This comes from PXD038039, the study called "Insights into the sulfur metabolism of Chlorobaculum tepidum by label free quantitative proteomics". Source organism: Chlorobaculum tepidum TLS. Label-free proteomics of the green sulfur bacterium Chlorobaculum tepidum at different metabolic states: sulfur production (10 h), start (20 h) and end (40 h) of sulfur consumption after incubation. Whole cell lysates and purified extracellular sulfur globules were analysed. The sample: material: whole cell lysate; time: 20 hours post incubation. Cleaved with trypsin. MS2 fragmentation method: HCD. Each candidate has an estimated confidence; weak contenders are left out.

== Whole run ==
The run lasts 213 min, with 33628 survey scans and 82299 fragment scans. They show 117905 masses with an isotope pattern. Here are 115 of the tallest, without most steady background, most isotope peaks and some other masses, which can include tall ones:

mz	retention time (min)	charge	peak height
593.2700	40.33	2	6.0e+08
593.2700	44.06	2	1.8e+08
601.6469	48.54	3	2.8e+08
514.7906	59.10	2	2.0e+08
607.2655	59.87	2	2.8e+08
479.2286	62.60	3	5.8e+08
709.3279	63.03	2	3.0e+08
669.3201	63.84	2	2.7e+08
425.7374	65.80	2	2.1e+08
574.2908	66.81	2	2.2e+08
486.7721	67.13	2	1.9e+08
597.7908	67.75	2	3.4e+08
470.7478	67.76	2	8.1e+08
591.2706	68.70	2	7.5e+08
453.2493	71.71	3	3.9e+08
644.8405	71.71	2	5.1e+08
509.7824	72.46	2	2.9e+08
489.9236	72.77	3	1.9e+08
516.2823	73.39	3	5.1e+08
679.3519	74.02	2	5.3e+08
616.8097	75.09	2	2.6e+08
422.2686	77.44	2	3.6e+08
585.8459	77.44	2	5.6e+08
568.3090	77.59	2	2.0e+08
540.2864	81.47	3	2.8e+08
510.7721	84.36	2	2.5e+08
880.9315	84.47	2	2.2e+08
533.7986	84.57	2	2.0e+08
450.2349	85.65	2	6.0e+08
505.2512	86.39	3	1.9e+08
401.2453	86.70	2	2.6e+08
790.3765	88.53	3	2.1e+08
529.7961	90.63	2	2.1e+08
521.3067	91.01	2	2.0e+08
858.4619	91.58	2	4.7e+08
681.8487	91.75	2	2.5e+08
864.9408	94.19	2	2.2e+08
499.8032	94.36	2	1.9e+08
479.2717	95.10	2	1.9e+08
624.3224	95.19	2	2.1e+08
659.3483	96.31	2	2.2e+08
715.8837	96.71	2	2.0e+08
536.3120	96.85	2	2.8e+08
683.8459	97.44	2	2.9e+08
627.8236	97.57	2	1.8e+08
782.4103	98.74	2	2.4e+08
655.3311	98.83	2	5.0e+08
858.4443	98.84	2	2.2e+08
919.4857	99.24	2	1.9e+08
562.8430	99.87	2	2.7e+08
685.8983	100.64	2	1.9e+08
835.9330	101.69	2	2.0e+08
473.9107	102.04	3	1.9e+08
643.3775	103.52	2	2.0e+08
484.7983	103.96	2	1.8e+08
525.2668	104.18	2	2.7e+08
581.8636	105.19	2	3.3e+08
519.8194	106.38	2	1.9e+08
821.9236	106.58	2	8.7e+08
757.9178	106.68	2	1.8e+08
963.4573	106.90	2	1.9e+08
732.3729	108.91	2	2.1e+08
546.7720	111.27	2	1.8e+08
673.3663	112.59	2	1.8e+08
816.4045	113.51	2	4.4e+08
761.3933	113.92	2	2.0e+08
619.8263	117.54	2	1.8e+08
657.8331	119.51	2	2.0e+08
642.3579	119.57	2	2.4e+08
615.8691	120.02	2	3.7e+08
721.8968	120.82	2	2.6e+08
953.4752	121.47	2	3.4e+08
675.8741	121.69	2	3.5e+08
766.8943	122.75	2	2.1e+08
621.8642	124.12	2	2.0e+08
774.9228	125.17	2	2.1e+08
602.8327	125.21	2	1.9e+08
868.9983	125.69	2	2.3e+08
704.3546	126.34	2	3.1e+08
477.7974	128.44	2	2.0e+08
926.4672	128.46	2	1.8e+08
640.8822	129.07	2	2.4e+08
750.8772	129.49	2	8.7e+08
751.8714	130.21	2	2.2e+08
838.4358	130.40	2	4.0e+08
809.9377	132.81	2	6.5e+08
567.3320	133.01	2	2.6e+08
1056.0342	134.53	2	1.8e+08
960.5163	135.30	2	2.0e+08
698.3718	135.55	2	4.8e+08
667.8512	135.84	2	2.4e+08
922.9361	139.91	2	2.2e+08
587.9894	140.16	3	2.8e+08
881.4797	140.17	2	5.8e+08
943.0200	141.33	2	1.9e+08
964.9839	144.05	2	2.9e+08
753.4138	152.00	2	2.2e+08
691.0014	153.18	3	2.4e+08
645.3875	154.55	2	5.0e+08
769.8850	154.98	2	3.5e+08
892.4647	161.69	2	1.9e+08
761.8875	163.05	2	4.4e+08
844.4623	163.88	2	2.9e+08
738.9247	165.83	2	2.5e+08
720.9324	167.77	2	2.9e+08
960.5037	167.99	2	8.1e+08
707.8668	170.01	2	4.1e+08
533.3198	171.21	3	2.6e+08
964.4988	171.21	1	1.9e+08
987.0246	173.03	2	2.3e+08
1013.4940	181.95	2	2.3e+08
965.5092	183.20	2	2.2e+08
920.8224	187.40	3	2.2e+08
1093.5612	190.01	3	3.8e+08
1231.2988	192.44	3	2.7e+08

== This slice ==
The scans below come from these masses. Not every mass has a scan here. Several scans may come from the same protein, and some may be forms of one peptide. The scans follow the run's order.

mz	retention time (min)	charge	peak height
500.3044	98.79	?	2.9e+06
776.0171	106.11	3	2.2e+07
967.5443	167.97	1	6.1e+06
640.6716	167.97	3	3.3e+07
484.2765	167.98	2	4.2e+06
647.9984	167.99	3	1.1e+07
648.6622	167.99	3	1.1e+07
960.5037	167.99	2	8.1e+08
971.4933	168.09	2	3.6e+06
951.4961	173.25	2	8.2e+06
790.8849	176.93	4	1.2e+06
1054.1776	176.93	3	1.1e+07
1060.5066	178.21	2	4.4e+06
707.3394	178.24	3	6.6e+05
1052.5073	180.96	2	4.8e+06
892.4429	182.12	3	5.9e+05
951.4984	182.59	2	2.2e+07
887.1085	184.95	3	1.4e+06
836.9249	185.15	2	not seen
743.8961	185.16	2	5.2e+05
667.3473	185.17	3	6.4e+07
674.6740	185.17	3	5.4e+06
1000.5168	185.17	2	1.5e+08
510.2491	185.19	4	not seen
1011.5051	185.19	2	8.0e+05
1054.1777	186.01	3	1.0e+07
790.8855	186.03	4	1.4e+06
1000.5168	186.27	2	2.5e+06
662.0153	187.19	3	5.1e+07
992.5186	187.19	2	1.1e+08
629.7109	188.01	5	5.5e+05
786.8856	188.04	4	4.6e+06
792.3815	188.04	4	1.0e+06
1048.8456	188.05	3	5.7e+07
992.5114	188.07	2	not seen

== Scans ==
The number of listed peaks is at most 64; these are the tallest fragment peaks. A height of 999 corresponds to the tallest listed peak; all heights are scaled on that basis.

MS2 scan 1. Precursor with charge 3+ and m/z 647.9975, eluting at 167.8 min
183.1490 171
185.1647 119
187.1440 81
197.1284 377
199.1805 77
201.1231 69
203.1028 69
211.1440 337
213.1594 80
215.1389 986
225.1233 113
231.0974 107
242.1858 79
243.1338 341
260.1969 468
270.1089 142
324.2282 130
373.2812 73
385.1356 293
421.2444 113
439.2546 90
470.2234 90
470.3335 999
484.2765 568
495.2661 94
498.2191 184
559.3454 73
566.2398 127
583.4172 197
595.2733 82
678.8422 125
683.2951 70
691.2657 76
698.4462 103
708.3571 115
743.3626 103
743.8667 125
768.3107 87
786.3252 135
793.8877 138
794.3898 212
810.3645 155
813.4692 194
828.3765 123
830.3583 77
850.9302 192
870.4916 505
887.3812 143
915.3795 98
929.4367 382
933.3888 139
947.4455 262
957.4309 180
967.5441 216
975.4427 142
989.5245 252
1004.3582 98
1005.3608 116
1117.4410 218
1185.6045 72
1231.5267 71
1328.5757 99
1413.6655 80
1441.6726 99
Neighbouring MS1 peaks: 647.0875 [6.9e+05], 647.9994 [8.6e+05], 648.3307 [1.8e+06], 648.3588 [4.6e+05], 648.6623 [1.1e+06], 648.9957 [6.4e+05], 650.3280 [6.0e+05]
Proposed sequence: unidentified

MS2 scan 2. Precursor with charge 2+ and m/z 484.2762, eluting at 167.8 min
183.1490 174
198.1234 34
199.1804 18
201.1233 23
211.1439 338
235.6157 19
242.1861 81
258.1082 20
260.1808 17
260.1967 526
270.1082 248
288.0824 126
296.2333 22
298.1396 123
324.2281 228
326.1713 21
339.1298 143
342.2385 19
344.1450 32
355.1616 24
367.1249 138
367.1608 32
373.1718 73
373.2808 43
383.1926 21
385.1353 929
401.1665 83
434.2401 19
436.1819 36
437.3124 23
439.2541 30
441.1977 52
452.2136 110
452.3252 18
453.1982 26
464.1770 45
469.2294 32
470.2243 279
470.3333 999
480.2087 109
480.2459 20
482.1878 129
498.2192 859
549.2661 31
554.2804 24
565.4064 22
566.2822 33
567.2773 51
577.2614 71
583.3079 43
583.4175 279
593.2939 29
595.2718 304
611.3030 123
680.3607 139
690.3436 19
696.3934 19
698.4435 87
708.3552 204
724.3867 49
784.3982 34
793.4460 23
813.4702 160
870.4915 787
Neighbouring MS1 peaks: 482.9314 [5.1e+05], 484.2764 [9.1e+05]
Proposed sequence: PGDDIPIIK (confidence 99%)
Matched peaks:
y2: 260.1967
y3: 373.2808
y4: 470.3333
y5: 583.4175
y6: 698.4435
y7: 813.4702
y8: 870.4915
b3: 270.1082
b4: 385.1353
b5: 498.2192
b6: 595.2718
b7: 708.3552
y2-H2O: 242.1861
y4-H2O: 452.3252
b4-H2O: 367.1249
b5-H2O: 480.2087
b6-H2O: 577.2614
b7-H2O: 690.3436
a5: 470.2243
a6: 567.2773
a7: 680.3607
internal IP-CO: 183.1490
internal IP: 211.1439
internal GDD: 288.0824
internal IPI: 324.2281
internal DIP: 326.1713
internal DDI: 344.1450
internal GDDI: 401.1665
internal IPII: 437.3124
internal DIPI: 439.2541
internal DDIP: 441.1977

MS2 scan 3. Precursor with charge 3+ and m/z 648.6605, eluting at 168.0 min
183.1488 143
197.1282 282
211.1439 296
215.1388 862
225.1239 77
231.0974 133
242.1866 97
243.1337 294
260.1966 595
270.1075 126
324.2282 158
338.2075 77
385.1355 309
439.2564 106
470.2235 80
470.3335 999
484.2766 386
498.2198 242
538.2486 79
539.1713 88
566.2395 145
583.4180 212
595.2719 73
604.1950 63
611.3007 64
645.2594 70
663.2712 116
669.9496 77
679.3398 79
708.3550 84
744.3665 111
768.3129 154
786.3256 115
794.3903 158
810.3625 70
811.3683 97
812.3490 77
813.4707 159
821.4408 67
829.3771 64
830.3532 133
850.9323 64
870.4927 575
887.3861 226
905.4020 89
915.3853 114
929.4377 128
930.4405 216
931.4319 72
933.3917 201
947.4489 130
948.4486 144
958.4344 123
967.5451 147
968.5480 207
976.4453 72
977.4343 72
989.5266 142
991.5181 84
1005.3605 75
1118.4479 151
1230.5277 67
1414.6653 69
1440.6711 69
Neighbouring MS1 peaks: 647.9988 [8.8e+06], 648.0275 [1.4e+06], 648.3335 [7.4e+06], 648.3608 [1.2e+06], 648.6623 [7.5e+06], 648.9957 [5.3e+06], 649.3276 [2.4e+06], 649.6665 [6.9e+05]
Against scan 2, this peptide measures about 976.42 Da heavier. Recurring here: scan 2's y2, y4, y5, y7 and y8.
Proposed sequence: ELLTEYGFPGDDIPIIK, carrying an aluminium ion in place of three protons (+23.958 Da) at an undetermined site (confidence 90%)
Matched peaks:
y2: 260.1966
y4: 470.3335
y5: 583.4180
y7: 813.4707
y8: 870.4927
y9: 967.5451
y9++: 484.2766
b2: 243.1337
b7: 830.3532
y2-H2O: 242.1866
b2-H2O: 225.1239
b3-H2O: 338.2075
b4-H2O: 439.2564
a2: 215.1388
internal IP-CO: 183.1488
internal IP: 211.1439
internal PGD: 270.1075
internal IPI: 324.2282
internal PGDD: 385.1355
internal PGDDI: 498.2198
internal PGDDIP: 595.2719

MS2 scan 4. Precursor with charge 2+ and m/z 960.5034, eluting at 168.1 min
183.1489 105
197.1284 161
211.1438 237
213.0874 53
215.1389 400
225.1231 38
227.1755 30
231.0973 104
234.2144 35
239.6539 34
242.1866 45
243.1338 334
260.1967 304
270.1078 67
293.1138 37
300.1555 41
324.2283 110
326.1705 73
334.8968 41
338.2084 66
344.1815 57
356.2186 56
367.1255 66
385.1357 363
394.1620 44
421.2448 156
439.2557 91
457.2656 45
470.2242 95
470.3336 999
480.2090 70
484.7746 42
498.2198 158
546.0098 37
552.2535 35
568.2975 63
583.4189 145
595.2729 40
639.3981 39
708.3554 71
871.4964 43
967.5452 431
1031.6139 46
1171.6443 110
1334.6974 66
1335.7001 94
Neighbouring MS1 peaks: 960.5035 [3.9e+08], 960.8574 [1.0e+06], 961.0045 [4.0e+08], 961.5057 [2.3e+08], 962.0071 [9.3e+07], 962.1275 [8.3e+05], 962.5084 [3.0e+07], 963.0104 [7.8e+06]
Against scan 3, this peptide measures about 23.97 Da lighter. Recurring here: scan 3's b2, y2, y4, y5 and y9.
Proposed sequence: ELLTEYGFPGDDIPIIK (confidence 99%)
Matched peaks:
y2: 260.1967
y4: 470.3336
y5: 583.4189
y9: 967.5452
y11: 1171.6443
y12: 1334.6974
b2: 243.1338
b3: 356.2186
b4: 457.2656
y2-H2O: 242.1866
b2-H2O: 225.1231
b3-H2O: 338.2084
b4-H2O: 439.2557
b5-H2O: 568.2975
a2: 215.1389
internal IP-CO: 183.1489
internal IP: 211.1438
internal TE-H2O: 213.0874
internal LL: 227.1755
internal TE: 231.0973
internal PGD: 270.1078
internal EY: 293.1138
internal IPI: 324.2283
internal DIP: 326.1705
internal LTE: 344.1815
internal PGDD: 385.1357
internal TEY: 394.1620
internal PGDDI: 498.2198
internal PGDDIP: 595.2729
y12 13C: 1335.7001

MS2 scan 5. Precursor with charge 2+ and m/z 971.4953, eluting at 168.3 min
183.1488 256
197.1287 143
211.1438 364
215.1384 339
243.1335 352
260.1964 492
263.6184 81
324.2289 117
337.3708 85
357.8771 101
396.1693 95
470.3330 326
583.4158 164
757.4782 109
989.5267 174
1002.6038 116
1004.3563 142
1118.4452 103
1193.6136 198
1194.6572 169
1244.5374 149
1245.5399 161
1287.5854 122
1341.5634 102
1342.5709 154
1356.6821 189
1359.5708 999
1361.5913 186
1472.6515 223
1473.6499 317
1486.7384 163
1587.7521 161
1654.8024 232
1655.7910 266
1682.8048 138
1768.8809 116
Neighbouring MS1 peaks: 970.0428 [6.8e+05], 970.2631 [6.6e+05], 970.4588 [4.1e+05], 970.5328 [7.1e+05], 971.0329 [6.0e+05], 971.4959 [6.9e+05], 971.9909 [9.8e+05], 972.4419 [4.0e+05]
Relative to scan 4, the neutral mass is about 21.98 Da heavier. The peaks in common include that scan's b2, y2, y4 and y5. Moved by the same mass: scan 4's y9 to 989.5267, y11 to 1193.6136, y12 to 1356.6821.
Proposed sequence: ELLTEYGFPGDDIPIIK plus a sodium ion in place of a proton (+21.982 Da), site not determined (confidence 90%)
Matched peaks:
y2: 260.1964
y4: 470.3330
y5: 583.4158
y9: 989.5267
y11: 1193.6136
y12: 1356.6821
b2: 243.1335
b11: 1244.5374
b12: 1359.5708
b13: 1472.6515
b12-H2O: 1341.5634
a2: 215.1384
internal IP-CO: 183.1488
internal IP: 211.1438
internal IPI: 324.2289
b11 13C: 1245.5399
b12-H2O 13C: 1342.5709
b13 13C: 1473.6499

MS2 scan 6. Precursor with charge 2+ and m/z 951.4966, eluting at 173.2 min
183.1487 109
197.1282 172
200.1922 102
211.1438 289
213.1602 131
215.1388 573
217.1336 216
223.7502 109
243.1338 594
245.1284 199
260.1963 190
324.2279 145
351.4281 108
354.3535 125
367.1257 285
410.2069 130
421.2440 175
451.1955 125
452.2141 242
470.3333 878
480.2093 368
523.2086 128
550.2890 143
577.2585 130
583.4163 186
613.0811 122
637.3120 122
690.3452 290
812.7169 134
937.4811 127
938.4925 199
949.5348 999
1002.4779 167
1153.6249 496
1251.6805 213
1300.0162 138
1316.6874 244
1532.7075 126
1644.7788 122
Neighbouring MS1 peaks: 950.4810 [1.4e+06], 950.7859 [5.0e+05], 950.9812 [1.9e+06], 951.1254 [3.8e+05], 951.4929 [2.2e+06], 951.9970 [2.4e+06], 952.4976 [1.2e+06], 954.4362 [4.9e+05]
Proposed sequence: ELLTEYGFPGD[Dehydrated]DIPIIK (confidence 20%); else ELLTEYGFPGDD[Dehydrated]IPIIK (confidence 20%); else something else (confidence 60%)
The fragments leave the site open.
Matched peaks, assuming the first:
y2: 260.1963
y4: 470.3333
y5: 583.4163
y9: 949.5348
y11: 1153.6249
y12: 1316.6874
b2: 243.1338
a2: 215.1388
internal IP-CO: 183.1487
internal IP: 211.1438
internal FP-CO: 217.1336
internal FP: 245.1284
internal IPI: 324.2279
internal PGD[Dehydrated]D: 367.1257
internal PGD[Dehydrated]DI: 480.2093
internal PGD[Dehydrated]DIP: 577.2585

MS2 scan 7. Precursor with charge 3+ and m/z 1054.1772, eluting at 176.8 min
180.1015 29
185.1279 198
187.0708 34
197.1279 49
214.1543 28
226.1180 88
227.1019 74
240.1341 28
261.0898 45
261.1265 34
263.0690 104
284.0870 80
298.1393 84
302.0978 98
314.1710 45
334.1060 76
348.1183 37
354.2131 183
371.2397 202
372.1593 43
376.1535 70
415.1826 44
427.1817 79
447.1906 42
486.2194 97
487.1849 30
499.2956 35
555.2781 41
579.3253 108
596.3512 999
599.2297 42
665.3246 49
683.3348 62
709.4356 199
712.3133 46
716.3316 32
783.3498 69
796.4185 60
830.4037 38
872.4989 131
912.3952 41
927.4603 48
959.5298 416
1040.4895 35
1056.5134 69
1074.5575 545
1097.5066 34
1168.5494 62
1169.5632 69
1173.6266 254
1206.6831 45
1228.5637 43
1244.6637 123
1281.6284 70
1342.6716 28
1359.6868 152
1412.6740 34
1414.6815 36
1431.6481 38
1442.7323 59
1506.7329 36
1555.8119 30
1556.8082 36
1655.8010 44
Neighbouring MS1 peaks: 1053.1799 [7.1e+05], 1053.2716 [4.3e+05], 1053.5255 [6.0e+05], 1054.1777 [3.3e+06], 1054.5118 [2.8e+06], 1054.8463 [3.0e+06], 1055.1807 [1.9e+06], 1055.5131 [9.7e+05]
Proposed sequence: ALEGDPEAEKQIMELM[Oxidation]DAVDSYIPQPVR (confidence 95%)
Matched peaks:
y3: 371.2397
y4: 499.2956
y5: 596.3512
y6: 709.4356
y7: 872.4989
y8: 959.5298
y9: 1074.5575
y10: 1173.6266
y11: 1244.6637
y12: 1359.6868
y13: 1506.7329
b2: 185.1279
b3: 314.1710
b5: 486.2194
b7: 712.3133
b8: 783.3498
b9: 912.3952
b10: 1040.4895
b11: 1168.5494
b12: 1281.6284
b13: 1412.6740
y3-NH3: 354.2131
y5-NH3: 579.3253
y12-NH3: 1342.6716
y13-CH4SO: 1442.7323
y14-CH4SO: 1555.8119
internal EG: 187.0708
internal PV: 197.1279
internal PQ: 226.1180
internal PE: 227.1019
internal ME: 261.0898
internal LM[Oxidation]: 261.1265
internal M[Oxidation]D: 263.0690
internal EGD-H2O: 284.0870
internal PEA: 298.1393
internal EGD: 302.0978
internal M[Oxidation]DA: 334.1060
internal LM[Oxidation]D: 376.1535
internal LEGD: 415.1826
internal PEAE: 427.1817
internal LM[Oxidation]DA: 447.1906
internal PEAEK: 555.2781
internal PEAEKQ: 683.3348
y14-CH4SO 13C: 1556.8082

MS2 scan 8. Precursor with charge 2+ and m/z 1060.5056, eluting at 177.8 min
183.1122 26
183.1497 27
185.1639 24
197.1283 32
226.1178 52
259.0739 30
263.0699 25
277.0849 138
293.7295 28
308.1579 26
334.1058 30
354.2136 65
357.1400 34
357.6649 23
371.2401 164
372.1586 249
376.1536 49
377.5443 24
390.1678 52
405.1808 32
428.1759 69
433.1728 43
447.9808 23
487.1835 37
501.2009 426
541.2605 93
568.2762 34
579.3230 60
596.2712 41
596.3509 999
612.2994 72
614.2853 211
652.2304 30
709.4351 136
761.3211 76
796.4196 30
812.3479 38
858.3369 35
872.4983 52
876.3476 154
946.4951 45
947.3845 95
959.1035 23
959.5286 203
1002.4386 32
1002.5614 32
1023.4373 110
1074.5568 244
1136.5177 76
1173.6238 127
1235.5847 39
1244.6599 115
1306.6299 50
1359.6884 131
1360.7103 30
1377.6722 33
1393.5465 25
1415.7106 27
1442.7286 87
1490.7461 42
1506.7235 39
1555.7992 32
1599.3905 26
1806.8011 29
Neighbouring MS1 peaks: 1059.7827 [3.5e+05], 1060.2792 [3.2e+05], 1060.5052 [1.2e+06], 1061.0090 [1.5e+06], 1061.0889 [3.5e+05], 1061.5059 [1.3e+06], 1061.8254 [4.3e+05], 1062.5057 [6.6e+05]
Compared with scan 7, the neutral mass is about 1040.51 Da lighter. Recurring here: scan 7's y6, y7, y8, y9, y10, y11, y12 and y13. Shifted by that mass: scan 7's b13 to 372.1586 (b3 here).
Proposed sequence: [Gln->pyro-Glu]-QIM[Oxidation]ELM[Oxidation]DAVDSYIPQPVR (confidence 99%)
Matched peaks:
y3: 371.2401
y5: 596.3509
y6: 709.4351
y7: 872.4983
y8: 959.5286
y9: 1074.5568
y10: 1173.6238
y11: 1244.6599
y12: 1359.6884
y13: 1506.7235
b3: 372.1586
b4: 501.2009
b5: 614.2853
b6: 761.3211
b7: 876.3476
b8: 947.3845
y3-NH3: 354.2136
y5-NH3: 579.3230
y13-CH4SO: 1442.7286
b3-CH4SO: 308.1579
b5-H2O: 596.2712
b7-CH4SO: 812.3479
b7-H2O: 858.3369
a2: 197.1283
internal PQ: 226.1178
internal M[Oxidation]E-H2O: 259.0739
internal M[Oxidation]D: 263.0699
internal M[Oxidation]E: 277.0849
internal M[Oxidation]DA: 334.1058
internal LM[Oxidation]D: 376.1536
internal IM[Oxidation]E: 390.1678
internal M[Oxidation]DAV: 433.1728

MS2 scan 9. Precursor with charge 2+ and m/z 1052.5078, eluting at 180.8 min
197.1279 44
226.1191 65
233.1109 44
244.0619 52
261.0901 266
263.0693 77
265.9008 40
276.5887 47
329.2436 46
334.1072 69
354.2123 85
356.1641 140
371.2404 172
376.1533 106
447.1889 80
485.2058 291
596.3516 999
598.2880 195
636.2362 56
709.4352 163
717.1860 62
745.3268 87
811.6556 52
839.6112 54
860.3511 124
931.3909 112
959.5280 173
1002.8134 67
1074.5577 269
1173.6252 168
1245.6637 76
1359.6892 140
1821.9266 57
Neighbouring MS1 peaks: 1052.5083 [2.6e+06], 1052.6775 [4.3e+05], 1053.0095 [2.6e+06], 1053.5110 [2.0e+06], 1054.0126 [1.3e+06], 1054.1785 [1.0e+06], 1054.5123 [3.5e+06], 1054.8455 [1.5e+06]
Relative to scan 8, this peptide measures about 16.00 Da lighter. Shared peaks include scan 8's y3, y5, y6, y8, y9, y10 and y12. Shifted by that mass: scan 8's b3 to 356.1641, b4 to 485.2058, b5 to 598.2880, b6 to 745.3268, b7 to 860.3511.
Proposed sequence: [Gln->pyro-Glu]-QIMELM[Oxidation]DAVDSYIPQPVR (confidence 99%)
Matched peaks:
y3: 371.2404
y5: 596.3516
y6: 709.4352
y8: 959.5280
y9: 1074.5577
y10: 1173.6252
y12: 1359.6892
b3: 356.1641
b4: 485.2058
b5: 598.2880
b6: 745.3268
b7: 860.3511
b8: 931.3909
y3-NH3: 354.2123
a2: 197.1279
internal PQ: 226.1191
internal ME: 261.0901
internal M[Oxidation]D: 263.0693
internal M[Oxidation]DA: 334.1072
internal LM[Oxidation]D: 376.1533
internal LM[Oxidation]DA: 447.1889

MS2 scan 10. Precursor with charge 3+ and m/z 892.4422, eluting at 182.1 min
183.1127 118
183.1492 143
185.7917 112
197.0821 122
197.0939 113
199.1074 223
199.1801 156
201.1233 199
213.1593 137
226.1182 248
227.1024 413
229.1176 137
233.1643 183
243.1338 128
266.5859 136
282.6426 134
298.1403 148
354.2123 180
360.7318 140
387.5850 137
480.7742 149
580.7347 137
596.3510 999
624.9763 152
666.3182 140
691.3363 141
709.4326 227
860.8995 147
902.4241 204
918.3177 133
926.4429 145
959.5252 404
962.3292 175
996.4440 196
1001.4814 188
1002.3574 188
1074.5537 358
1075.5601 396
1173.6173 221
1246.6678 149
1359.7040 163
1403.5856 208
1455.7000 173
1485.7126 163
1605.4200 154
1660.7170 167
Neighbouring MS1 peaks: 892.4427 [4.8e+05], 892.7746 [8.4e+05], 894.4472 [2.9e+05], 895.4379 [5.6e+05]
Against scan 7, this peptide measures about 485.21 Da lighter. Recurring here: scan 7's y5, y6, y8, y9, y10 and y12. Moved by the same mass: scan 7's b7 to 227.1024 (b2 here), b8 to 298.1403 (b3 here).
Proposed sequence: PEAEKQIM[Oxidation]ELMDAVDSYIPQPVR (confidence 55%); else PEAEKQIMELM[Oxidation]DAVDSYIPQPVR (confidence 35%)
The fragments leave the site open.
Matched peaks, assuming the first:
y5: 596.3510
y6: 709.4326
y8: 959.5252
y9: 1074.5537
y10: 1173.6173
y12: 1359.7040
b2: 227.1024
b3: 298.1403
b16++: 902.4241
y3-NH3: 354.2123
b6-NH3: 666.3182
b8-NH3: 926.4429
a2: 199.1074
internal PQ: 226.1182
internal EL: 243.1338
y9 13C: 1075.5601

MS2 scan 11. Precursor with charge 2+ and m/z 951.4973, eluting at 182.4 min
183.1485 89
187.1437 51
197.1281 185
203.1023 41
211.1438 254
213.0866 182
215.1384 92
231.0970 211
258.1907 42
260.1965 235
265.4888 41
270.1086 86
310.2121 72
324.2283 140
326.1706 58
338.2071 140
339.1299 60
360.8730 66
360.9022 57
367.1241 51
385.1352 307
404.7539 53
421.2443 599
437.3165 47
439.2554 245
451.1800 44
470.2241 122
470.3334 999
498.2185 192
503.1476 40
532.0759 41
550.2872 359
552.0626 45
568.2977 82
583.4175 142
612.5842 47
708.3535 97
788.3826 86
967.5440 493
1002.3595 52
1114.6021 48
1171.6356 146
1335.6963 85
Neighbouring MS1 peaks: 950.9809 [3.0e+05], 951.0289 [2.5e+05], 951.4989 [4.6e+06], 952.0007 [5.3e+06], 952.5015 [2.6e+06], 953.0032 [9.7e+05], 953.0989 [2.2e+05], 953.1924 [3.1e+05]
Against scan 4, this peptide measures about 18.01 Da lighter. Recurring here: that scan's y2, y4, y5, y9 and y11. Shifted by that mass: that scan's b3 to 338.2071, b4 to 439.2554.
Proposed sequence: [Glu->pyro-Glu]-ELLTEYGFPGDDIPIIK (confidence 75%); else something else (confidence 25%)
Matched peaks:
y2: 260.1965
y4: 470.3334
y5: 583.4175
y9: 967.5440
y11: 1171.6356
b3: 338.2071
b4: 439.2554
b5: 568.2977
b7: 788.3826
b4-H2O: 421.2443
b5-H2O: 550.2872
a2: 197.1281
a3: 310.2121
internal IP-CO: 183.1485
internal LT-CO: 187.1437
internal TE-CO: 203.1023
internal IP: 211.1438
internal TE-H2O: 213.0866
internal LT: 215.1384
internal TE: 231.0970
internal PGD: 270.1086
internal IPI: 324.2283
internal DIP: 326.1706
internal PGDD: 385.1352
internal TEYG: 451.1800
internal PGDDI: 498.2185

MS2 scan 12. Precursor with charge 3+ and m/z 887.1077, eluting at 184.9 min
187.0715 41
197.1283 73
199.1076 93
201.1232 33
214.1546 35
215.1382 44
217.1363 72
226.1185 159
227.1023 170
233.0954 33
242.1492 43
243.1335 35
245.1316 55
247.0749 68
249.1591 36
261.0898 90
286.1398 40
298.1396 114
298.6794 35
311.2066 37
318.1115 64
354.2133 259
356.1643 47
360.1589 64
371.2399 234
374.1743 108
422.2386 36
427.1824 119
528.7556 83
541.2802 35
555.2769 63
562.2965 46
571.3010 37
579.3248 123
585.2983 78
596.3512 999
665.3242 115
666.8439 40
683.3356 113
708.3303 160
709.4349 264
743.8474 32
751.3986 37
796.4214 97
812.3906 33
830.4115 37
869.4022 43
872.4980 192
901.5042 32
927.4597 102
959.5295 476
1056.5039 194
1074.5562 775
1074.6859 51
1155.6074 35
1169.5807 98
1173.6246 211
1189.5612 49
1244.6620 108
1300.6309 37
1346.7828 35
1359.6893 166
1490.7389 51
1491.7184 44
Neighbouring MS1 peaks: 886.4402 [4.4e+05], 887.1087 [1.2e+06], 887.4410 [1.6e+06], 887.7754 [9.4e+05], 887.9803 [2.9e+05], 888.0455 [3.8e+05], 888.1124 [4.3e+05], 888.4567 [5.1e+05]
Compared with scan 7, this peptide measures about 501.21 Da lighter. The peaks in common include scan 7's y5, y6, y7, y8, y9, y10, y11 and y12.
Proposed sequence: PEAEKQIMELMDAVDSYIPQPVR (confidence 99%)
Matched peaks:
y3: 371.2399
y5: 596.3512
y5++: 298.6794
y6: 709.4349
y7: 872.4980
y8: 959.5295
y9: 1074.5562
y10: 1173.6246
y11: 1244.6620
y12: 1359.6893
y13: 1490.7389
b2: 227.1023
b3: 298.1396
b4: 427.1824
b5: 555.2769
b6: 683.3356
b7: 796.4214
b8: 927.4597
b9: 1056.5039
b9++: 528.7556
b10: 1169.5807
b10++: 585.2983
b11: 1300.6309
b12++: 708.3303
b13++: 743.8474
y3-NH3: 354.2133
y5-NH3: 579.3248
y10-H2O: 1155.6074
b6-H2O: 665.3242
a2: 199.1076
internal DA: 187.0715
internal PV: 197.1283
internal QI-CO: 214.1546
internal EL-CO: 215.1382
internal IM-CO: 217.1363
internal PQ: 226.1185
internal ME-CO: 233.0954
internal QI: 242.1492
internal EL: 243.1335
internal IM: 245.1316
internal MD: 247.0749
internal ME: 261.0898
internal DAV: 286.1398
internal MDA: 318.1115
internal IME-H2O: 356.1643
internal LMD: 360.1589
internal IME: 374.1743
internal PQPV: 422.2386

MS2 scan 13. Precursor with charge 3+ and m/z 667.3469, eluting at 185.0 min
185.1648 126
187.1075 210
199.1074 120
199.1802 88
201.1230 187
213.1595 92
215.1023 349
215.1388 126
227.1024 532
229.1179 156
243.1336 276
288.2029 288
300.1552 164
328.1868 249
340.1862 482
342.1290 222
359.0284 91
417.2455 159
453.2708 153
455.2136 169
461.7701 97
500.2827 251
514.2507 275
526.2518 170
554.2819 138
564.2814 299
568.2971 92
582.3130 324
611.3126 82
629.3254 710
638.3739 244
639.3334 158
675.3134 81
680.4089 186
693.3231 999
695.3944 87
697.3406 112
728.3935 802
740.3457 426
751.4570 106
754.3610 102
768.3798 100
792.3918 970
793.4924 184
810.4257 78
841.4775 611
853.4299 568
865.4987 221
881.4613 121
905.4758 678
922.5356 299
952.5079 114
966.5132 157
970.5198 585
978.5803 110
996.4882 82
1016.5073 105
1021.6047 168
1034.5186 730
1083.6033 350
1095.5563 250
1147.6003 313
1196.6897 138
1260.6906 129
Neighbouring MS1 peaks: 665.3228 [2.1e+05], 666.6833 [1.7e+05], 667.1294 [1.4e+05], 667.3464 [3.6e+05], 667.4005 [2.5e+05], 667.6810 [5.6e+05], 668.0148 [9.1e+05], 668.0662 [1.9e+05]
Proposed sequence: VDIADPELLELVEM[Oxidation]ELR (confidence 99%)
Matched peaks:
y2: 288.2029
y3: 417.2455
y4: 564.2814
y5: 693.3231
y6: 792.3918
y7: 905.4758
y8: 1034.5186
y9: 1147.6003
y10: 1260.6906
b2: 215.1023
b3: 328.1868
b5: 514.2507
b7: 740.3457
b8: 853.4299
b9: 966.5132
b10: 1095.5563
y4-CH4SO: 500.2827
y5-CH4SO: 629.3254
y5-H2O: 675.3134
y6-CH4SO: 728.3935
y7-CH4SO: 841.4775
y8-CH4SO: 970.5198
y8-H2O: 1016.5073
y9-CH4SO: 1083.6033
y10-CH4SO: 1196.6897
a2: 187.1075
internal LV-CO: 185.1648
internal PE-CO: 199.1074
internal DI-CO: 201.1230
internal LV: 213.1595
internal EL-CO: 215.1388
internal PE: 227.1024
internal DI: 229.1179
internal EL: 243.1336
internal DIA: 300.1552
internal PEL: 340.1862
internal DPE: 342.1290
internal PELL: 453.2708
internal DPEL: 455.2136
internal PELLE: 582.3130
internal PELLEL: 695.3944

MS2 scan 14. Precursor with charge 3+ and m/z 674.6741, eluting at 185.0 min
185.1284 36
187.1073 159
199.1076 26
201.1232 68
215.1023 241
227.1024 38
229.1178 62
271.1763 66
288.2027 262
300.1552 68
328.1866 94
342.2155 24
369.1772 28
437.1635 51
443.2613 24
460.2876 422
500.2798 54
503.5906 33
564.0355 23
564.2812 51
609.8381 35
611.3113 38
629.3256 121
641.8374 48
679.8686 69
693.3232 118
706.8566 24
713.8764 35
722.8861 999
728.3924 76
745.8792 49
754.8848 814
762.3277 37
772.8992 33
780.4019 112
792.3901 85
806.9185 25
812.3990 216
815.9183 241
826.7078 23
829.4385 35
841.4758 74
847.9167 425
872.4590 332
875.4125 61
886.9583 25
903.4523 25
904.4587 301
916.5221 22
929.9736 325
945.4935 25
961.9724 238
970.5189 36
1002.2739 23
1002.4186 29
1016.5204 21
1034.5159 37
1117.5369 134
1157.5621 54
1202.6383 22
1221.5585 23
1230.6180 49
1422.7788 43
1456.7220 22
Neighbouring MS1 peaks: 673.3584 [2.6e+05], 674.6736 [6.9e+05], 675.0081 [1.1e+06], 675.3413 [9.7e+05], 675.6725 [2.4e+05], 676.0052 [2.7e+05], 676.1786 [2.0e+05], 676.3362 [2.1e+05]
Against scan 13, this peptide measures about 21.98 Da heavier. The peaks in common include that scan's b2, b3, y2, y4, y5, y6 and y8. Shifted by that mass: that scan's b7 to 762.3277, b8 to 875.4125, b10 to 1117.5369.
Proposed sequence: VDIADPELLELVEM[Oxidation]ELR with a sodium ion in place of a proton (+21.982 Da); the site is not settled (confidence 90%)
Matched peaks:
y2: 288.2027
y4: 564.2812
y5: 693.3232
y6: 792.3901
y8: 1034.5159
y12++: 754.8848
y13++: 812.3990
y14++: 847.9167
y15++: 904.4587
y16++: 961.9724
b2: 215.1023
b3: 328.1866
b7: 762.3277
b8: 875.4125
b10: 1117.5369
b11: 1230.6180
y2-NH3: 271.1763
y4-CH4SO: 500.2798
y5-CH4SO: 629.3256
y6-CH4SO: 728.3924
y7-CH4SO: 841.4758
y8-CH4SO: 970.5189
y12-CH4SO++: 722.8861
y12-H2O++: 745.8792
y13-CH4SO++: 780.4019
y14-CH4SO++: 815.9183
y15-CH4SO++: 872.4590
y16-CH4SO++: 929.9736
a2: 187.1073
internal IA: 185.1284
internal DI-CO: 201.1232
internal DI: 229.1178
internal DIA: 300.1552

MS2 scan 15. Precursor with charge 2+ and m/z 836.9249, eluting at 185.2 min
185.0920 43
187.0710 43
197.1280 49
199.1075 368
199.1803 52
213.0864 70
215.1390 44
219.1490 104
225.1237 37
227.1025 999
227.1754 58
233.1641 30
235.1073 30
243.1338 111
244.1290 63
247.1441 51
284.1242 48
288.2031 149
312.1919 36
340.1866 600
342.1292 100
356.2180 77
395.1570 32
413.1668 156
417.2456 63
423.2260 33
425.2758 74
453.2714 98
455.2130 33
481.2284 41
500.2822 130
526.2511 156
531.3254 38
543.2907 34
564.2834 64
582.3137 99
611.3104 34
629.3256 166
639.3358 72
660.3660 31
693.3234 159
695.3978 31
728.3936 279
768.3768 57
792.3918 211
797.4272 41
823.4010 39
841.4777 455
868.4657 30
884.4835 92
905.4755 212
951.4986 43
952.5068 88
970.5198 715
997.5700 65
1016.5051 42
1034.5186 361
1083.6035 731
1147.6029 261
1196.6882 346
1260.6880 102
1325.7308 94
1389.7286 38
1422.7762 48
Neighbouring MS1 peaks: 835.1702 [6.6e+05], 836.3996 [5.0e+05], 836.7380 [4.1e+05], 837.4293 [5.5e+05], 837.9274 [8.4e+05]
Against scan 13, the neutral mass is about 327.18 Da lighter. Recurring here: that scan's y3, y4, y5, y6, y7, y8, y9 and y10. Shifted by that mass: scan 13's b5 to 187.0710 (b2 here), b7 to 413.1668 (b4 here), b8 to 526.2511 (b5 here), b9 to 639.3358 (b6 here), b10 to 768.3768 (b7 here).
Proposed sequence: ADPELLELVEM[Oxidation]ELR (confidence 99%)
Matched peaks:
y2: 288.2031
y3: 417.2456
y4: 564.2834
y5: 693.3234
y6: 792.3918
y7: 905.4755
y8: 1034.5186
y9: 1147.6029
y10: 1260.6880
y11: 1389.7286
b2: 187.0710
b3: 284.1242
b4: 413.1668
b5: 526.2511
b6: 639.3358
b7: 768.3768
y4-CH4SO: 500.2822
y5-CH4SO: 629.3256
y6-CH4SO: 728.3936
y7-CH4SO: 841.4777
y8-CH4SO: 970.5198
y8-H2O: 1016.5051
y9-CH4SO: 1083.6035
y10-CH4SO: 1196.6882
y11-CH4SO: 1325.7308
y12-CH4SO: 1422.7762
b4-H2O: 395.1570
internal PEL: 340.1866
internal DPE: 342.1292
internal ELL: 356.2180
internal PELL: 453.2714
internal DPEL: 455.2130
internal PELLE: 582.3137
internal PELLEL: 695.3978

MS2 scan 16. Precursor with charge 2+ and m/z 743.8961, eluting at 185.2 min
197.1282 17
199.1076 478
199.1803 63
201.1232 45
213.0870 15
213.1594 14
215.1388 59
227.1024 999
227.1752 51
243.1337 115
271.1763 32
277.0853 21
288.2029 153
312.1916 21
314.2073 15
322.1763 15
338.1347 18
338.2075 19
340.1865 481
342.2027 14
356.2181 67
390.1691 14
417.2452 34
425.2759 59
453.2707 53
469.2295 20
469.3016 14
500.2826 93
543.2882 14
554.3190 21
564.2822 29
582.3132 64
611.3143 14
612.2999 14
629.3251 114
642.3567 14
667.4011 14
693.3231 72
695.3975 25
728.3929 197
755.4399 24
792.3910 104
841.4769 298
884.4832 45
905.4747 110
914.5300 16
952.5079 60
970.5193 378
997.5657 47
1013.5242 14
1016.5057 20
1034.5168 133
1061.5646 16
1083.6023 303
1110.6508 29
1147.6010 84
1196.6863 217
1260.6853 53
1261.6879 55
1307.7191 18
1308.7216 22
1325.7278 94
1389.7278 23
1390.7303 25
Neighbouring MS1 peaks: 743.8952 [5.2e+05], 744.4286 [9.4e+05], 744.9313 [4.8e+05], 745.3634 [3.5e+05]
Against scan 15, this peptide measures about 186.06 Da lighter. Recurring here: scan 15's y4, y5, y6, y7, y8, y9, y10 and y11. Shifted by that mass: scan 15's b4 to 227.1024 (b2 here), b5 to 340.1865 (b3 here), b6 to 453.2707 (b4 here), b7 to 582.3132 (b5 here).
Proposed sequence: PELLELVEM[Oxidation]ELR (confidence 99%)
Matched peaks:
y2: 288.2029
y3: 417.2452
y4: 564.2822
y5: 693.3231
y6: 792.3910
y7: 905.4747
y8: 1034.5168
y9: 1147.6010
y10: 1260.6853
y11: 1389.7278
b2: 227.1024
b3: 340.1865
b4: 453.2707
b5: 582.3132
b6: 695.3975
y2-NH3: 271.1763
y4-CH4SO: 500.2826
y5-CH4SO: 629.3251
y6-CH4SO: 728.3929
y7-CH4SO: 841.4769
y8-CH4SO: 970.5193
y8-H2O: 1016.5057
y9-CH4SO: 1083.6023
y10-CH4SO: 1196.6863
y11-CH4SO: 1325.7278
b3-H2O: 322.1763
a2: 199.1076
a3: 312.1916
a4: 425.2759
a5: 554.3190
a6: 667.4011
internal LL-CO: 199.1803
internal LV: 213.1594
internal EL-CO: 215.1388
internal LL: 227.1752
internal EL: 243.1337
internal EM[Oxidation]: 277.0853
internal ELL-H2O: 338.2075
internal ELV: 342.2027
internal ELL: 356.2181
internal M[Oxidation]EL: 390.1691
internal LLEL: 469.3016
y10 13C: 1261.6879
y11 13C: 1390.7303

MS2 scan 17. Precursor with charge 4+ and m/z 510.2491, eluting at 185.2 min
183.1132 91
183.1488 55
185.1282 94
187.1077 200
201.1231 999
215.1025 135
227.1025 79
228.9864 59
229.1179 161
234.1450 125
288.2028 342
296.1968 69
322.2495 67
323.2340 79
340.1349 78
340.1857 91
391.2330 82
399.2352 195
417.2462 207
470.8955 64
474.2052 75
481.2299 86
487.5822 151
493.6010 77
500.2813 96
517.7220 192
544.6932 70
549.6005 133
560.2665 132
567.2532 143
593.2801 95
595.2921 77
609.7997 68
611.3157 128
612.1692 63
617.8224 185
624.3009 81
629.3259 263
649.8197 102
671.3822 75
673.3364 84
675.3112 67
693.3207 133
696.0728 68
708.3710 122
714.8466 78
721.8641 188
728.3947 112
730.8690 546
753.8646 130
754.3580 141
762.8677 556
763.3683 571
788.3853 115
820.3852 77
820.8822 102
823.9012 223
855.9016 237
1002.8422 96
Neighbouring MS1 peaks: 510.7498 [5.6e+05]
Relative to scan 13, this peptide measures about 37.95 Da heavier. The peaks in common include scan 13's b2, y2, y3 and y5.
Proposed sequence: VDIADPELLELVEM[Oxidation]ELR, carrying a calcium ion in place of two protons (+37.947 Da) at an undetermined site (confidence 90%)
Matched peaks:
y2: 288.2028
y3: 417.2462
y5: 693.3207
y9++: 593.2801
y10++: 649.8197
y12++: 762.8677
y13++: 820.3852
y14++: 855.9016
b2: 215.1025
y3-H2O: 399.2352
y4-CH4SO: 500.2813
y5-CH4SO: 629.3259
y5-H2O: 675.3112
y6-CH4SO: 728.3947
y10-CH4SO++: 617.8224
y12-CH4SO++: 730.8690
y12-H2O++: 753.8646
y12-NH3++: 754.3580
y13-CH4SO++: 788.3853
y14-CH4SO++: 823.9012
a2: 187.1077
internal PEL: 340.1857
y12++ 13C: 763.3683
y13++ 13C: 820.8822

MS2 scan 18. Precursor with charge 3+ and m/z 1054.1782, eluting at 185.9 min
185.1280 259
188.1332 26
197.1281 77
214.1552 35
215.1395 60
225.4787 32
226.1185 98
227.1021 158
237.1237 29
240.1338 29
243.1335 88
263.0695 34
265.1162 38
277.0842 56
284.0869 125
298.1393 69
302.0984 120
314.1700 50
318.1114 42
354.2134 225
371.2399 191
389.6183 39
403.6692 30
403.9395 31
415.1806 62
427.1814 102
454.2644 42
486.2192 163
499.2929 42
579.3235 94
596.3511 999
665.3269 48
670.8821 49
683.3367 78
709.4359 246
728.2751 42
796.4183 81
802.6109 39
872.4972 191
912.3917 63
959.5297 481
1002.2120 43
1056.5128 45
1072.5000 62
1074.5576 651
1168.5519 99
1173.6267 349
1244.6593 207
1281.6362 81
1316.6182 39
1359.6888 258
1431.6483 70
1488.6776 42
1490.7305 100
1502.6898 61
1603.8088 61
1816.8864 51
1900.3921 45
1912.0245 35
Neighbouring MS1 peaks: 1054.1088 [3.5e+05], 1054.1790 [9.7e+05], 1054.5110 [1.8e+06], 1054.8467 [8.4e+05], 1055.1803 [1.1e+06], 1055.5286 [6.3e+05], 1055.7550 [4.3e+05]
The same precursor as scan 7, but 9 min later. A modification may sit on another residue here, which would move the fragments between the two sites. Recurring here: scan 7's y5, y6, y7, y8, y9, y10, y11 and y12.
Proposed sequence: ALEGDPEAEKQIM[Oxidation]ELMDAVDSYIPQPVR (confidence 99%)
Matched peaks:
y3: 371.2399
y4: 499.2929
y5: 596.3511
y6: 709.4359
y7: 872.4972
y8: 959.5297
y9: 1074.5576
y10: 1173.6267
y11: 1244.6593
y12: 1359.6888
y13: 1490.7305
y14: 1603.8088
b2: 185.1280
b3: 314.1700
b5: 486.2192
b9: 912.3917
b11: 1168.5519
b12: 1281.6362
y3-NH3: 354.2134
y5-NH3: 579.3235
internal PV: 197.1281
internal LE-CO: 215.1395
internal PQ: 226.1185
internal PE: 227.1021
internal LE: 243.1335
internal M[Oxidation]E: 277.0842
internal EGD-H2O: 284.0869
internal PEA: 298.1393
internal EGD: 302.0984
internal MDA: 318.1114
internal LEGD: 415.1806
internal PEAE: 427.1814
internal PEAEKQ: 683.3367

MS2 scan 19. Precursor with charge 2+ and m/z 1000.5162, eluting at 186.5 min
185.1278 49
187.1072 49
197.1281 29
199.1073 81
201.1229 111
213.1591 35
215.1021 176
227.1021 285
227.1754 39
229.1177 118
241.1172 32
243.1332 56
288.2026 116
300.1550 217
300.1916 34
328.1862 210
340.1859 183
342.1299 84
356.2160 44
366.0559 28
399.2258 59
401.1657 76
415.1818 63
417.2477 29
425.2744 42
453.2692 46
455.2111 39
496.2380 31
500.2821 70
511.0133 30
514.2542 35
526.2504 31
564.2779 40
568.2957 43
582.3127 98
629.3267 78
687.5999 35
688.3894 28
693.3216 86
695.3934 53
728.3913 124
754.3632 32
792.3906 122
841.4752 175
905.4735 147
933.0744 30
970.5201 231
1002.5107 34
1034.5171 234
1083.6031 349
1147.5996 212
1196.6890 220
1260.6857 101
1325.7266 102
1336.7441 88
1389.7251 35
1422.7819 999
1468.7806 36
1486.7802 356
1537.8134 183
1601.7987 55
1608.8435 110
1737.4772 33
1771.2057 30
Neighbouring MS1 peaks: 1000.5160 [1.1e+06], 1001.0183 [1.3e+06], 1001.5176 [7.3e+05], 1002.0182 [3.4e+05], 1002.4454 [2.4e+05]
The same neutral mass as scan 13, at another charge, but 2 min later. Recurring here: scan 13's y3, y4, y5, y6, y7, y8, y9 and y10.
Proposed sequence: VDIADPELLELVEM[Oxidation]ELR (confidence 99%)
Matched peaks:
y2: 288.2026
y3: 417.2477
y4: 564.2779
y5: 693.3216
y6: 792.3906
y7: 905.4735
y8: 1034.5171
y9: 1147.5996
y10: 1260.6857
y11: 1389.7251
y12: 1486.7802
y13: 1601.7987
b2: 215.1021
b3: 328.1862
b4: 399.2258
b5: 514.2542
y4-CH4SO: 500.2821
y5-CH4SO: 629.3267
y6-CH4SO: 728.3913
y7-CH4SO: 841.4752
y8-CH4SO: 970.5201
y9-CH4SO: 1083.6031
y10-CH4SO: 1196.6890
y11-CH4SO: 1325.7266
y12-CH4SO: 1422.7819
y12-H2O: 1468.7806
y13-CH4SO: 1537.8134
y14-CH4SO: 1608.8435
b5-H2O: 496.2380
a2: 187.1072
a3: 300.1916
internal DIA: 300.1550
internal PEL: 340.1859
internal DPE: 342.1299
internal ELL: 356.2160
internal DIAD: 415.1818
internal PELL: 453.2692
internal DPEL: 455.2111
internal PELLE: 582.3127
internal PELLEL: 695.3934

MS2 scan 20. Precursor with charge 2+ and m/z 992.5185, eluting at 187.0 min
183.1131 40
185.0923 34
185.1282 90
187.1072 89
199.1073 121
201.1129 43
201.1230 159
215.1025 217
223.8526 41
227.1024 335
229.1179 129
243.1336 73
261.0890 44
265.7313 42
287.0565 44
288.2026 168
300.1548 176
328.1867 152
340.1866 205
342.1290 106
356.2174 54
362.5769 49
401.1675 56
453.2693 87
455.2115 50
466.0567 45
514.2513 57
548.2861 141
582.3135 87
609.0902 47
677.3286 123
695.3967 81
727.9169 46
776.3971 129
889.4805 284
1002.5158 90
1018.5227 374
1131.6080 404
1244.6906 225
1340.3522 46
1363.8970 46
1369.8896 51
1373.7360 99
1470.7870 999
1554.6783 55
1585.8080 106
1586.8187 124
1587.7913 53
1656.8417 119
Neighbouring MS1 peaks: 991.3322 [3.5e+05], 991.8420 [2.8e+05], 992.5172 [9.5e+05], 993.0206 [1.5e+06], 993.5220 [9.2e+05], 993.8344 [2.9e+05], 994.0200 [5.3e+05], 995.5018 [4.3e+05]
Relative to scan 19, the neutral mass is about 16.00 Da lighter. Shared peaks include that scan's b2, b3, b5 and y2. Shifted by that mass: scan 19's y4 to 548.2861, y5 to 677.3286, y6 to 776.3971, y7 to 889.4805, y8 to 1018.5227.
Proposed sequence: VDIADPELLELVEMELR (confidence 99%)
Matched peaks:
y2: 288.2026
y4: 548.2861
y5: 677.3286
y6: 776.3971
y7: 889.4805
y8: 1018.5227
y9: 1131.6080
y10: 1244.6906
y11: 1373.7360
y12: 1470.7870
y13: 1585.8080
y14: 1656.8417
b2: 215.1025
b3: 328.1867
b5: 514.2513
a2: 187.1072
internal IA: 185.1282
internal PE-CO: 199.1073
internal DI-CO: 201.1230
internal PE: 227.1024
internal DI: 229.1179
internal EL: 243.1336
internal EM: 261.0890
internal DIA: 300.1548
internal PEL: 340.1866
internal DPE: 342.1290
internal ELL: 356.2174
internal PELL: 453.2693
internal DPEL: 455.2115
internal PELLE: 582.3135
internal PELLEL: 695.3967
y13 13C: 1586.8187

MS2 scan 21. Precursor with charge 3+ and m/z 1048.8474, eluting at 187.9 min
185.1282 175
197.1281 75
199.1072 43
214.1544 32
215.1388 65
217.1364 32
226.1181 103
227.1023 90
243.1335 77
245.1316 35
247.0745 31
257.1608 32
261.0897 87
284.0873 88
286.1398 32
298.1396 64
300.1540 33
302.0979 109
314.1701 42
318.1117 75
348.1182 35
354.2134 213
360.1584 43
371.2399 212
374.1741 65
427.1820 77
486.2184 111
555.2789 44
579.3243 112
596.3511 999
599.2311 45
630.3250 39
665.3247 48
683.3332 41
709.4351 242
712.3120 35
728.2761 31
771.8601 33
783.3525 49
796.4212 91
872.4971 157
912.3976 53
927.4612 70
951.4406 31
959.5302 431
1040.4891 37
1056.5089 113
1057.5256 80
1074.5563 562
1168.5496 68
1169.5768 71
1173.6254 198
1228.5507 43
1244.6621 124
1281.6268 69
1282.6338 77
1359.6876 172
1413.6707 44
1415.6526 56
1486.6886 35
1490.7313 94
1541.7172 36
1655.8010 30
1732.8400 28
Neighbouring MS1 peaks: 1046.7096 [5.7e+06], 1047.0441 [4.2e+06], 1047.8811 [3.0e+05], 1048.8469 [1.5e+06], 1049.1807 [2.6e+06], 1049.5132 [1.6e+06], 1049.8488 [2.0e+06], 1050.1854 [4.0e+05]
Against scan 7, the neutral mass is about 15.99 Da lighter. Shared peaks include that scan's y5, y6, y7, y8, y9, y10, y11 and y12. Moved by the same mass: that scan's y13 to 1490.7313.
Proposed sequence: ALEGDPEAEKQIMELMDAVDSYIPQPVR (confidence 99%)
Matched peaks:
y3: 371.2399
y5: 596.3511
y6: 709.4351
y7: 872.4971
y8: 959.5302
y9: 1074.5563
y10: 1173.6254
y11: 1244.6621
y12: 1359.6876
y13: 1490.7313
b2: 185.1282
b3: 314.1701
b5: 486.2184
b7: 712.3120
b8: 783.3525
b9: 912.3976
b10: 1040.4891
b11: 1168.5496
b12: 1281.6268
b14: 1541.7172
y2-NH3: 257.1608
y3-NH3: 354.2134
y5-NH3: 579.3243
y9-NH3: 1057.5256
internal PV: 197.1281
internal PE-CO: 199.1072
internal LE-CO: 215.1388
internal IM-CO: 217.1364
internal PQ: 226.1181
internal PE: 227.1023
internal LE: 243.1335
internal IM: 245.1316
internal MD: 247.0745
internal ME: 261.0897
internal EGD-H2O: 284.0873
internal DAV: 286.1398
internal PEA: 298.1396
internal LEG: 300.1540
internal EGD: 302.0979
internal MDA: 318.1117
internal LMD: 360.1584
internal IME: 374.1741
internal PEAE: 427.1820
internal PEAEK: 555.2789
internal PEAEKQ: 683.3332
b12 13C: 1282.6338

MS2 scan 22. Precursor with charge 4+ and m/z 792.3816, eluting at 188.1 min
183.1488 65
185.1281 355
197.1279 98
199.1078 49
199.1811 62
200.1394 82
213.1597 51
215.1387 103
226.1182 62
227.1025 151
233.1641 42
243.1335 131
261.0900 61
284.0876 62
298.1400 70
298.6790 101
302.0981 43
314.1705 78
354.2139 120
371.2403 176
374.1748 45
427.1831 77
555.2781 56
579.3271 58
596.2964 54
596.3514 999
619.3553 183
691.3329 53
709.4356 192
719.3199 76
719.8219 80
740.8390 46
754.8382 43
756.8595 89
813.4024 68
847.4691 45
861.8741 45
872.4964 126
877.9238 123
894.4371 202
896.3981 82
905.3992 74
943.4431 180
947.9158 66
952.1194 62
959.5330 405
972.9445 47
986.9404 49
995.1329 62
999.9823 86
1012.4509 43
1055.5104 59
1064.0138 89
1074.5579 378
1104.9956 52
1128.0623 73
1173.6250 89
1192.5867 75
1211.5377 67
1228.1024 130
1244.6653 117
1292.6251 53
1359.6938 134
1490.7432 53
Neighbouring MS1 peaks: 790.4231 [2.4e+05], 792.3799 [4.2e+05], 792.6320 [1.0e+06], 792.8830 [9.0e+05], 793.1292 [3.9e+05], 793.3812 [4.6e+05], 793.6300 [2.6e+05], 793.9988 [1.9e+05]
Against scan 21, this peptide measures about 21.98 Da heavier. Shared peaks include scan 21's y3, y5, y6, y7, y8, y9, y10 and y11.
Proposed sequence: ALEGDPEAEKQIMELMDAVDSYIPQPVR plus a sodium ion in place of a proton (+21.982 Da), site not determined (confidence 90%)
Matched peaks:
y3: 371.2403
y5: 596.3514
y5++: 298.6790
y6: 709.4356
y7: 872.4964
y8: 959.5330
y9: 1074.5579
y10: 1173.6250
y11: 1244.6653
y12++: 691.3329
y13++: 756.8595
y14++: 813.4024
y15++: 877.9238
y16++: 943.4431
y17++: 999.9823
y18++: 1064.0138
y19++: 1128.0623
y20++: 1192.5867
y21++: 1228.1024
y22++: 1292.6251
y23+++: 894.4371
b2: 185.1281
b3: 314.1705
y3-NH3: 354.2139
y5-NH3: 579.3271
y18-NH3++: 1055.5104
internal PV: 197.1279
internal PE-CO: 199.1078
internal LE-CO: 215.1387
internal PQ: 226.1182
internal PE: 227.1025
internal LE: 243.1335
internal ME: 261.0900
internal EGD-H2O: 284.0876
internal PEA: 298.1400
internal EGD: 302.0981
internal IME: 374.1748
internal PEAE: 427.1831
internal PEAEK: 555.2781

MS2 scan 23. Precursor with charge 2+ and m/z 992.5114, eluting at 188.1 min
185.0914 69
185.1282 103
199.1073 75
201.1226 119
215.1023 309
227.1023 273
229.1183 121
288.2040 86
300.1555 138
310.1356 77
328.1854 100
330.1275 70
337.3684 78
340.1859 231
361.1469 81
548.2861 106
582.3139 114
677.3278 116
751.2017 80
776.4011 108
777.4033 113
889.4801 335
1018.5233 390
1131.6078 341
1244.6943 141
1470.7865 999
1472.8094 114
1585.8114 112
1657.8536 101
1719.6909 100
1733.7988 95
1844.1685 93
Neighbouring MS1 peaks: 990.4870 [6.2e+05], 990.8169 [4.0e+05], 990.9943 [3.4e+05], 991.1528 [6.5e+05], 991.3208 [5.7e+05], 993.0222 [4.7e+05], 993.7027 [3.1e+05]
The same precursor as scan 20. Recurring here: scan 20's y5, y6, y7, y8, y9, y10, y12 and y13.
Proposed sequence: VDIADPELLELVEMELR (confidence 90%)
Matched peaks:
y2: 288.2040
y4: 548.2861
y5: 677.3278
y6: 776.4011
y7: 889.4801
y8: 1018.5233
y9: 1131.6078
y10: 1244.6943
y12: 1470.7865
y13: 1585.8114
b2: 215.1023
b3: 328.1854
internal IA: 185.1282
internal PE-CO: 199.1073
internal DI-CO: 201.1226
internal PE: 227.1023
internal DI: 229.1183
internal DIA: 300.1555
internal PEL: 340.1859
internal PELLE: 582.3139

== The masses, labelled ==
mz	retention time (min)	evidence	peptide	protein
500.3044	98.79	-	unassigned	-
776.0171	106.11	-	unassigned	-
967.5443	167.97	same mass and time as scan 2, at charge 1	PGDDIPIIK	tuf
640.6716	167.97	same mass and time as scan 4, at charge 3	ELLTEYGFPGDDIPIIK	tuf
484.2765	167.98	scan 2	PGDDIPIIK	tuf
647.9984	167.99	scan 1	unassigned	-
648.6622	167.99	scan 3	ELLTEYGFPGDDIPIIK with an aluminium ion in place of three protons (+23.958 Da) (unlocalised)	tuf
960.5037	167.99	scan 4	ELLTEYGFPGDDIPIIK	tuf
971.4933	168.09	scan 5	ELLTEYGFPGDDIPIIK plus a sodium ion in place of a proton (+21.982 Da), site not determined	tuf
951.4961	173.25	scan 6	ELLTEYGFPGD[Dehydrated]DIPIIK (only a guess)	tuf, if the peptide is right
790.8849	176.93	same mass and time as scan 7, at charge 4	ALEGDPEAEKQIMELM[Oxidation]DAVDSYIPQPVR	tuf
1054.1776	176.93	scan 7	ALEGDPEAEKQIMELM[Oxidation]DAVDSYIPQPVR	tuf
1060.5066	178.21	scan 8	[Gln->pyro-Glu]-QIM[Oxidation]ELM[Oxidation]DAVDSYIPQPVR	tuf
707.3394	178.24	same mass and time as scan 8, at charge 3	[Gln->pyro-Glu]-QIM[Oxidation]ELM[Oxidation]DAVDSYIPQPVR	tuf
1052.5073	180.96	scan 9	[Gln->pyro-Glu]-QIMELM[Oxidation]DAVDSYIPQPVR	tuf
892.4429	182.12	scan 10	PEAEKQIM[Oxidation]ELMDAVDSYIPQPVR (site uncertain)	tuf
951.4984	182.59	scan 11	[Glu->pyro-Glu]-ELLTEYGFPGDDIPIIK (uncertain)	tuf, if the peptide is right
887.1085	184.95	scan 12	PEAEKQIMELMDAVDSYIPQPVR	tuf
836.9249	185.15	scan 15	ADPELLELVEM[Oxidation]ELR	tuf
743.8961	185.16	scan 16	PELLELVEM[Oxidation]ELR	tuf
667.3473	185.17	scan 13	VDIADPELLELVEM[Oxidation]ELR	tuf
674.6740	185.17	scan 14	VDIADPELLELVEM[Oxidation]ELR + a sodium ion in place of a proton (+21.982 Da) (site open)	tuf
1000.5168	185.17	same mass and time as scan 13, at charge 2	VDIADPELLELVEM[Oxidation]ELR	tuf
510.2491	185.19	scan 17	VDIADPELLELVEM[Oxidation]ELR with a calcium ion in place of two protons (+37.947 Da); the site is not settled	tuf
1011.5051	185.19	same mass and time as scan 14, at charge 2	VDIADPELLELVEM[Oxidation]ELR + a sodium ion in place of a proton (+21.982 Da) (site open)	tuf
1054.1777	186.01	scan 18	ALEGDPEAEKQIM[Oxidation]ELMDAVDSYIPQPVR	tuf
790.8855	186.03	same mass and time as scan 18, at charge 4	ALEGDPEAEKQIM[Oxidation]ELMDAVDSYIPQPVR	tuf
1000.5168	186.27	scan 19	VDIADPELLELVEM[Oxidation]ELR	tuf
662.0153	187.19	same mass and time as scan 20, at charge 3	VDIADPELLELVEMELR	tuf
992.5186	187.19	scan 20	VDIADPELLELVEMELR	tuf
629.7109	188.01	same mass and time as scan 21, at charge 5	ALEGDPEAEKQIMELMDAVDSYIPQPVR	tuf
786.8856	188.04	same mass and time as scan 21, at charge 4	ALEGDPEAEKQIMELMDAVDSYIPQPVR	tuf
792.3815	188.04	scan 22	ALEGDPEAEKQIMELMDAVDSYIPQPVR, carrying a sodium ion in place of a proton (+21.982 Da) at an undetermined site	tuf
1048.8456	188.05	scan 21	ALEGDPEAEKQIMELMDAVDSYIPQPVR	tuf
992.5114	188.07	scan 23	VDIADPELLELVEMELR	tuf

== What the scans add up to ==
- Scans 2, 3, 4, 5, 7, 8, 9, 10, 12, 13, 14, 15, 16, 17, 18, 19, 20, 21, 22 and 23: 8 peptides of Elongation factor Tu (tuf, Q8KAH0). These scans cover residues 138-171 and 177-204 of its 393 residues. Scans 6 and 11 may belong here too.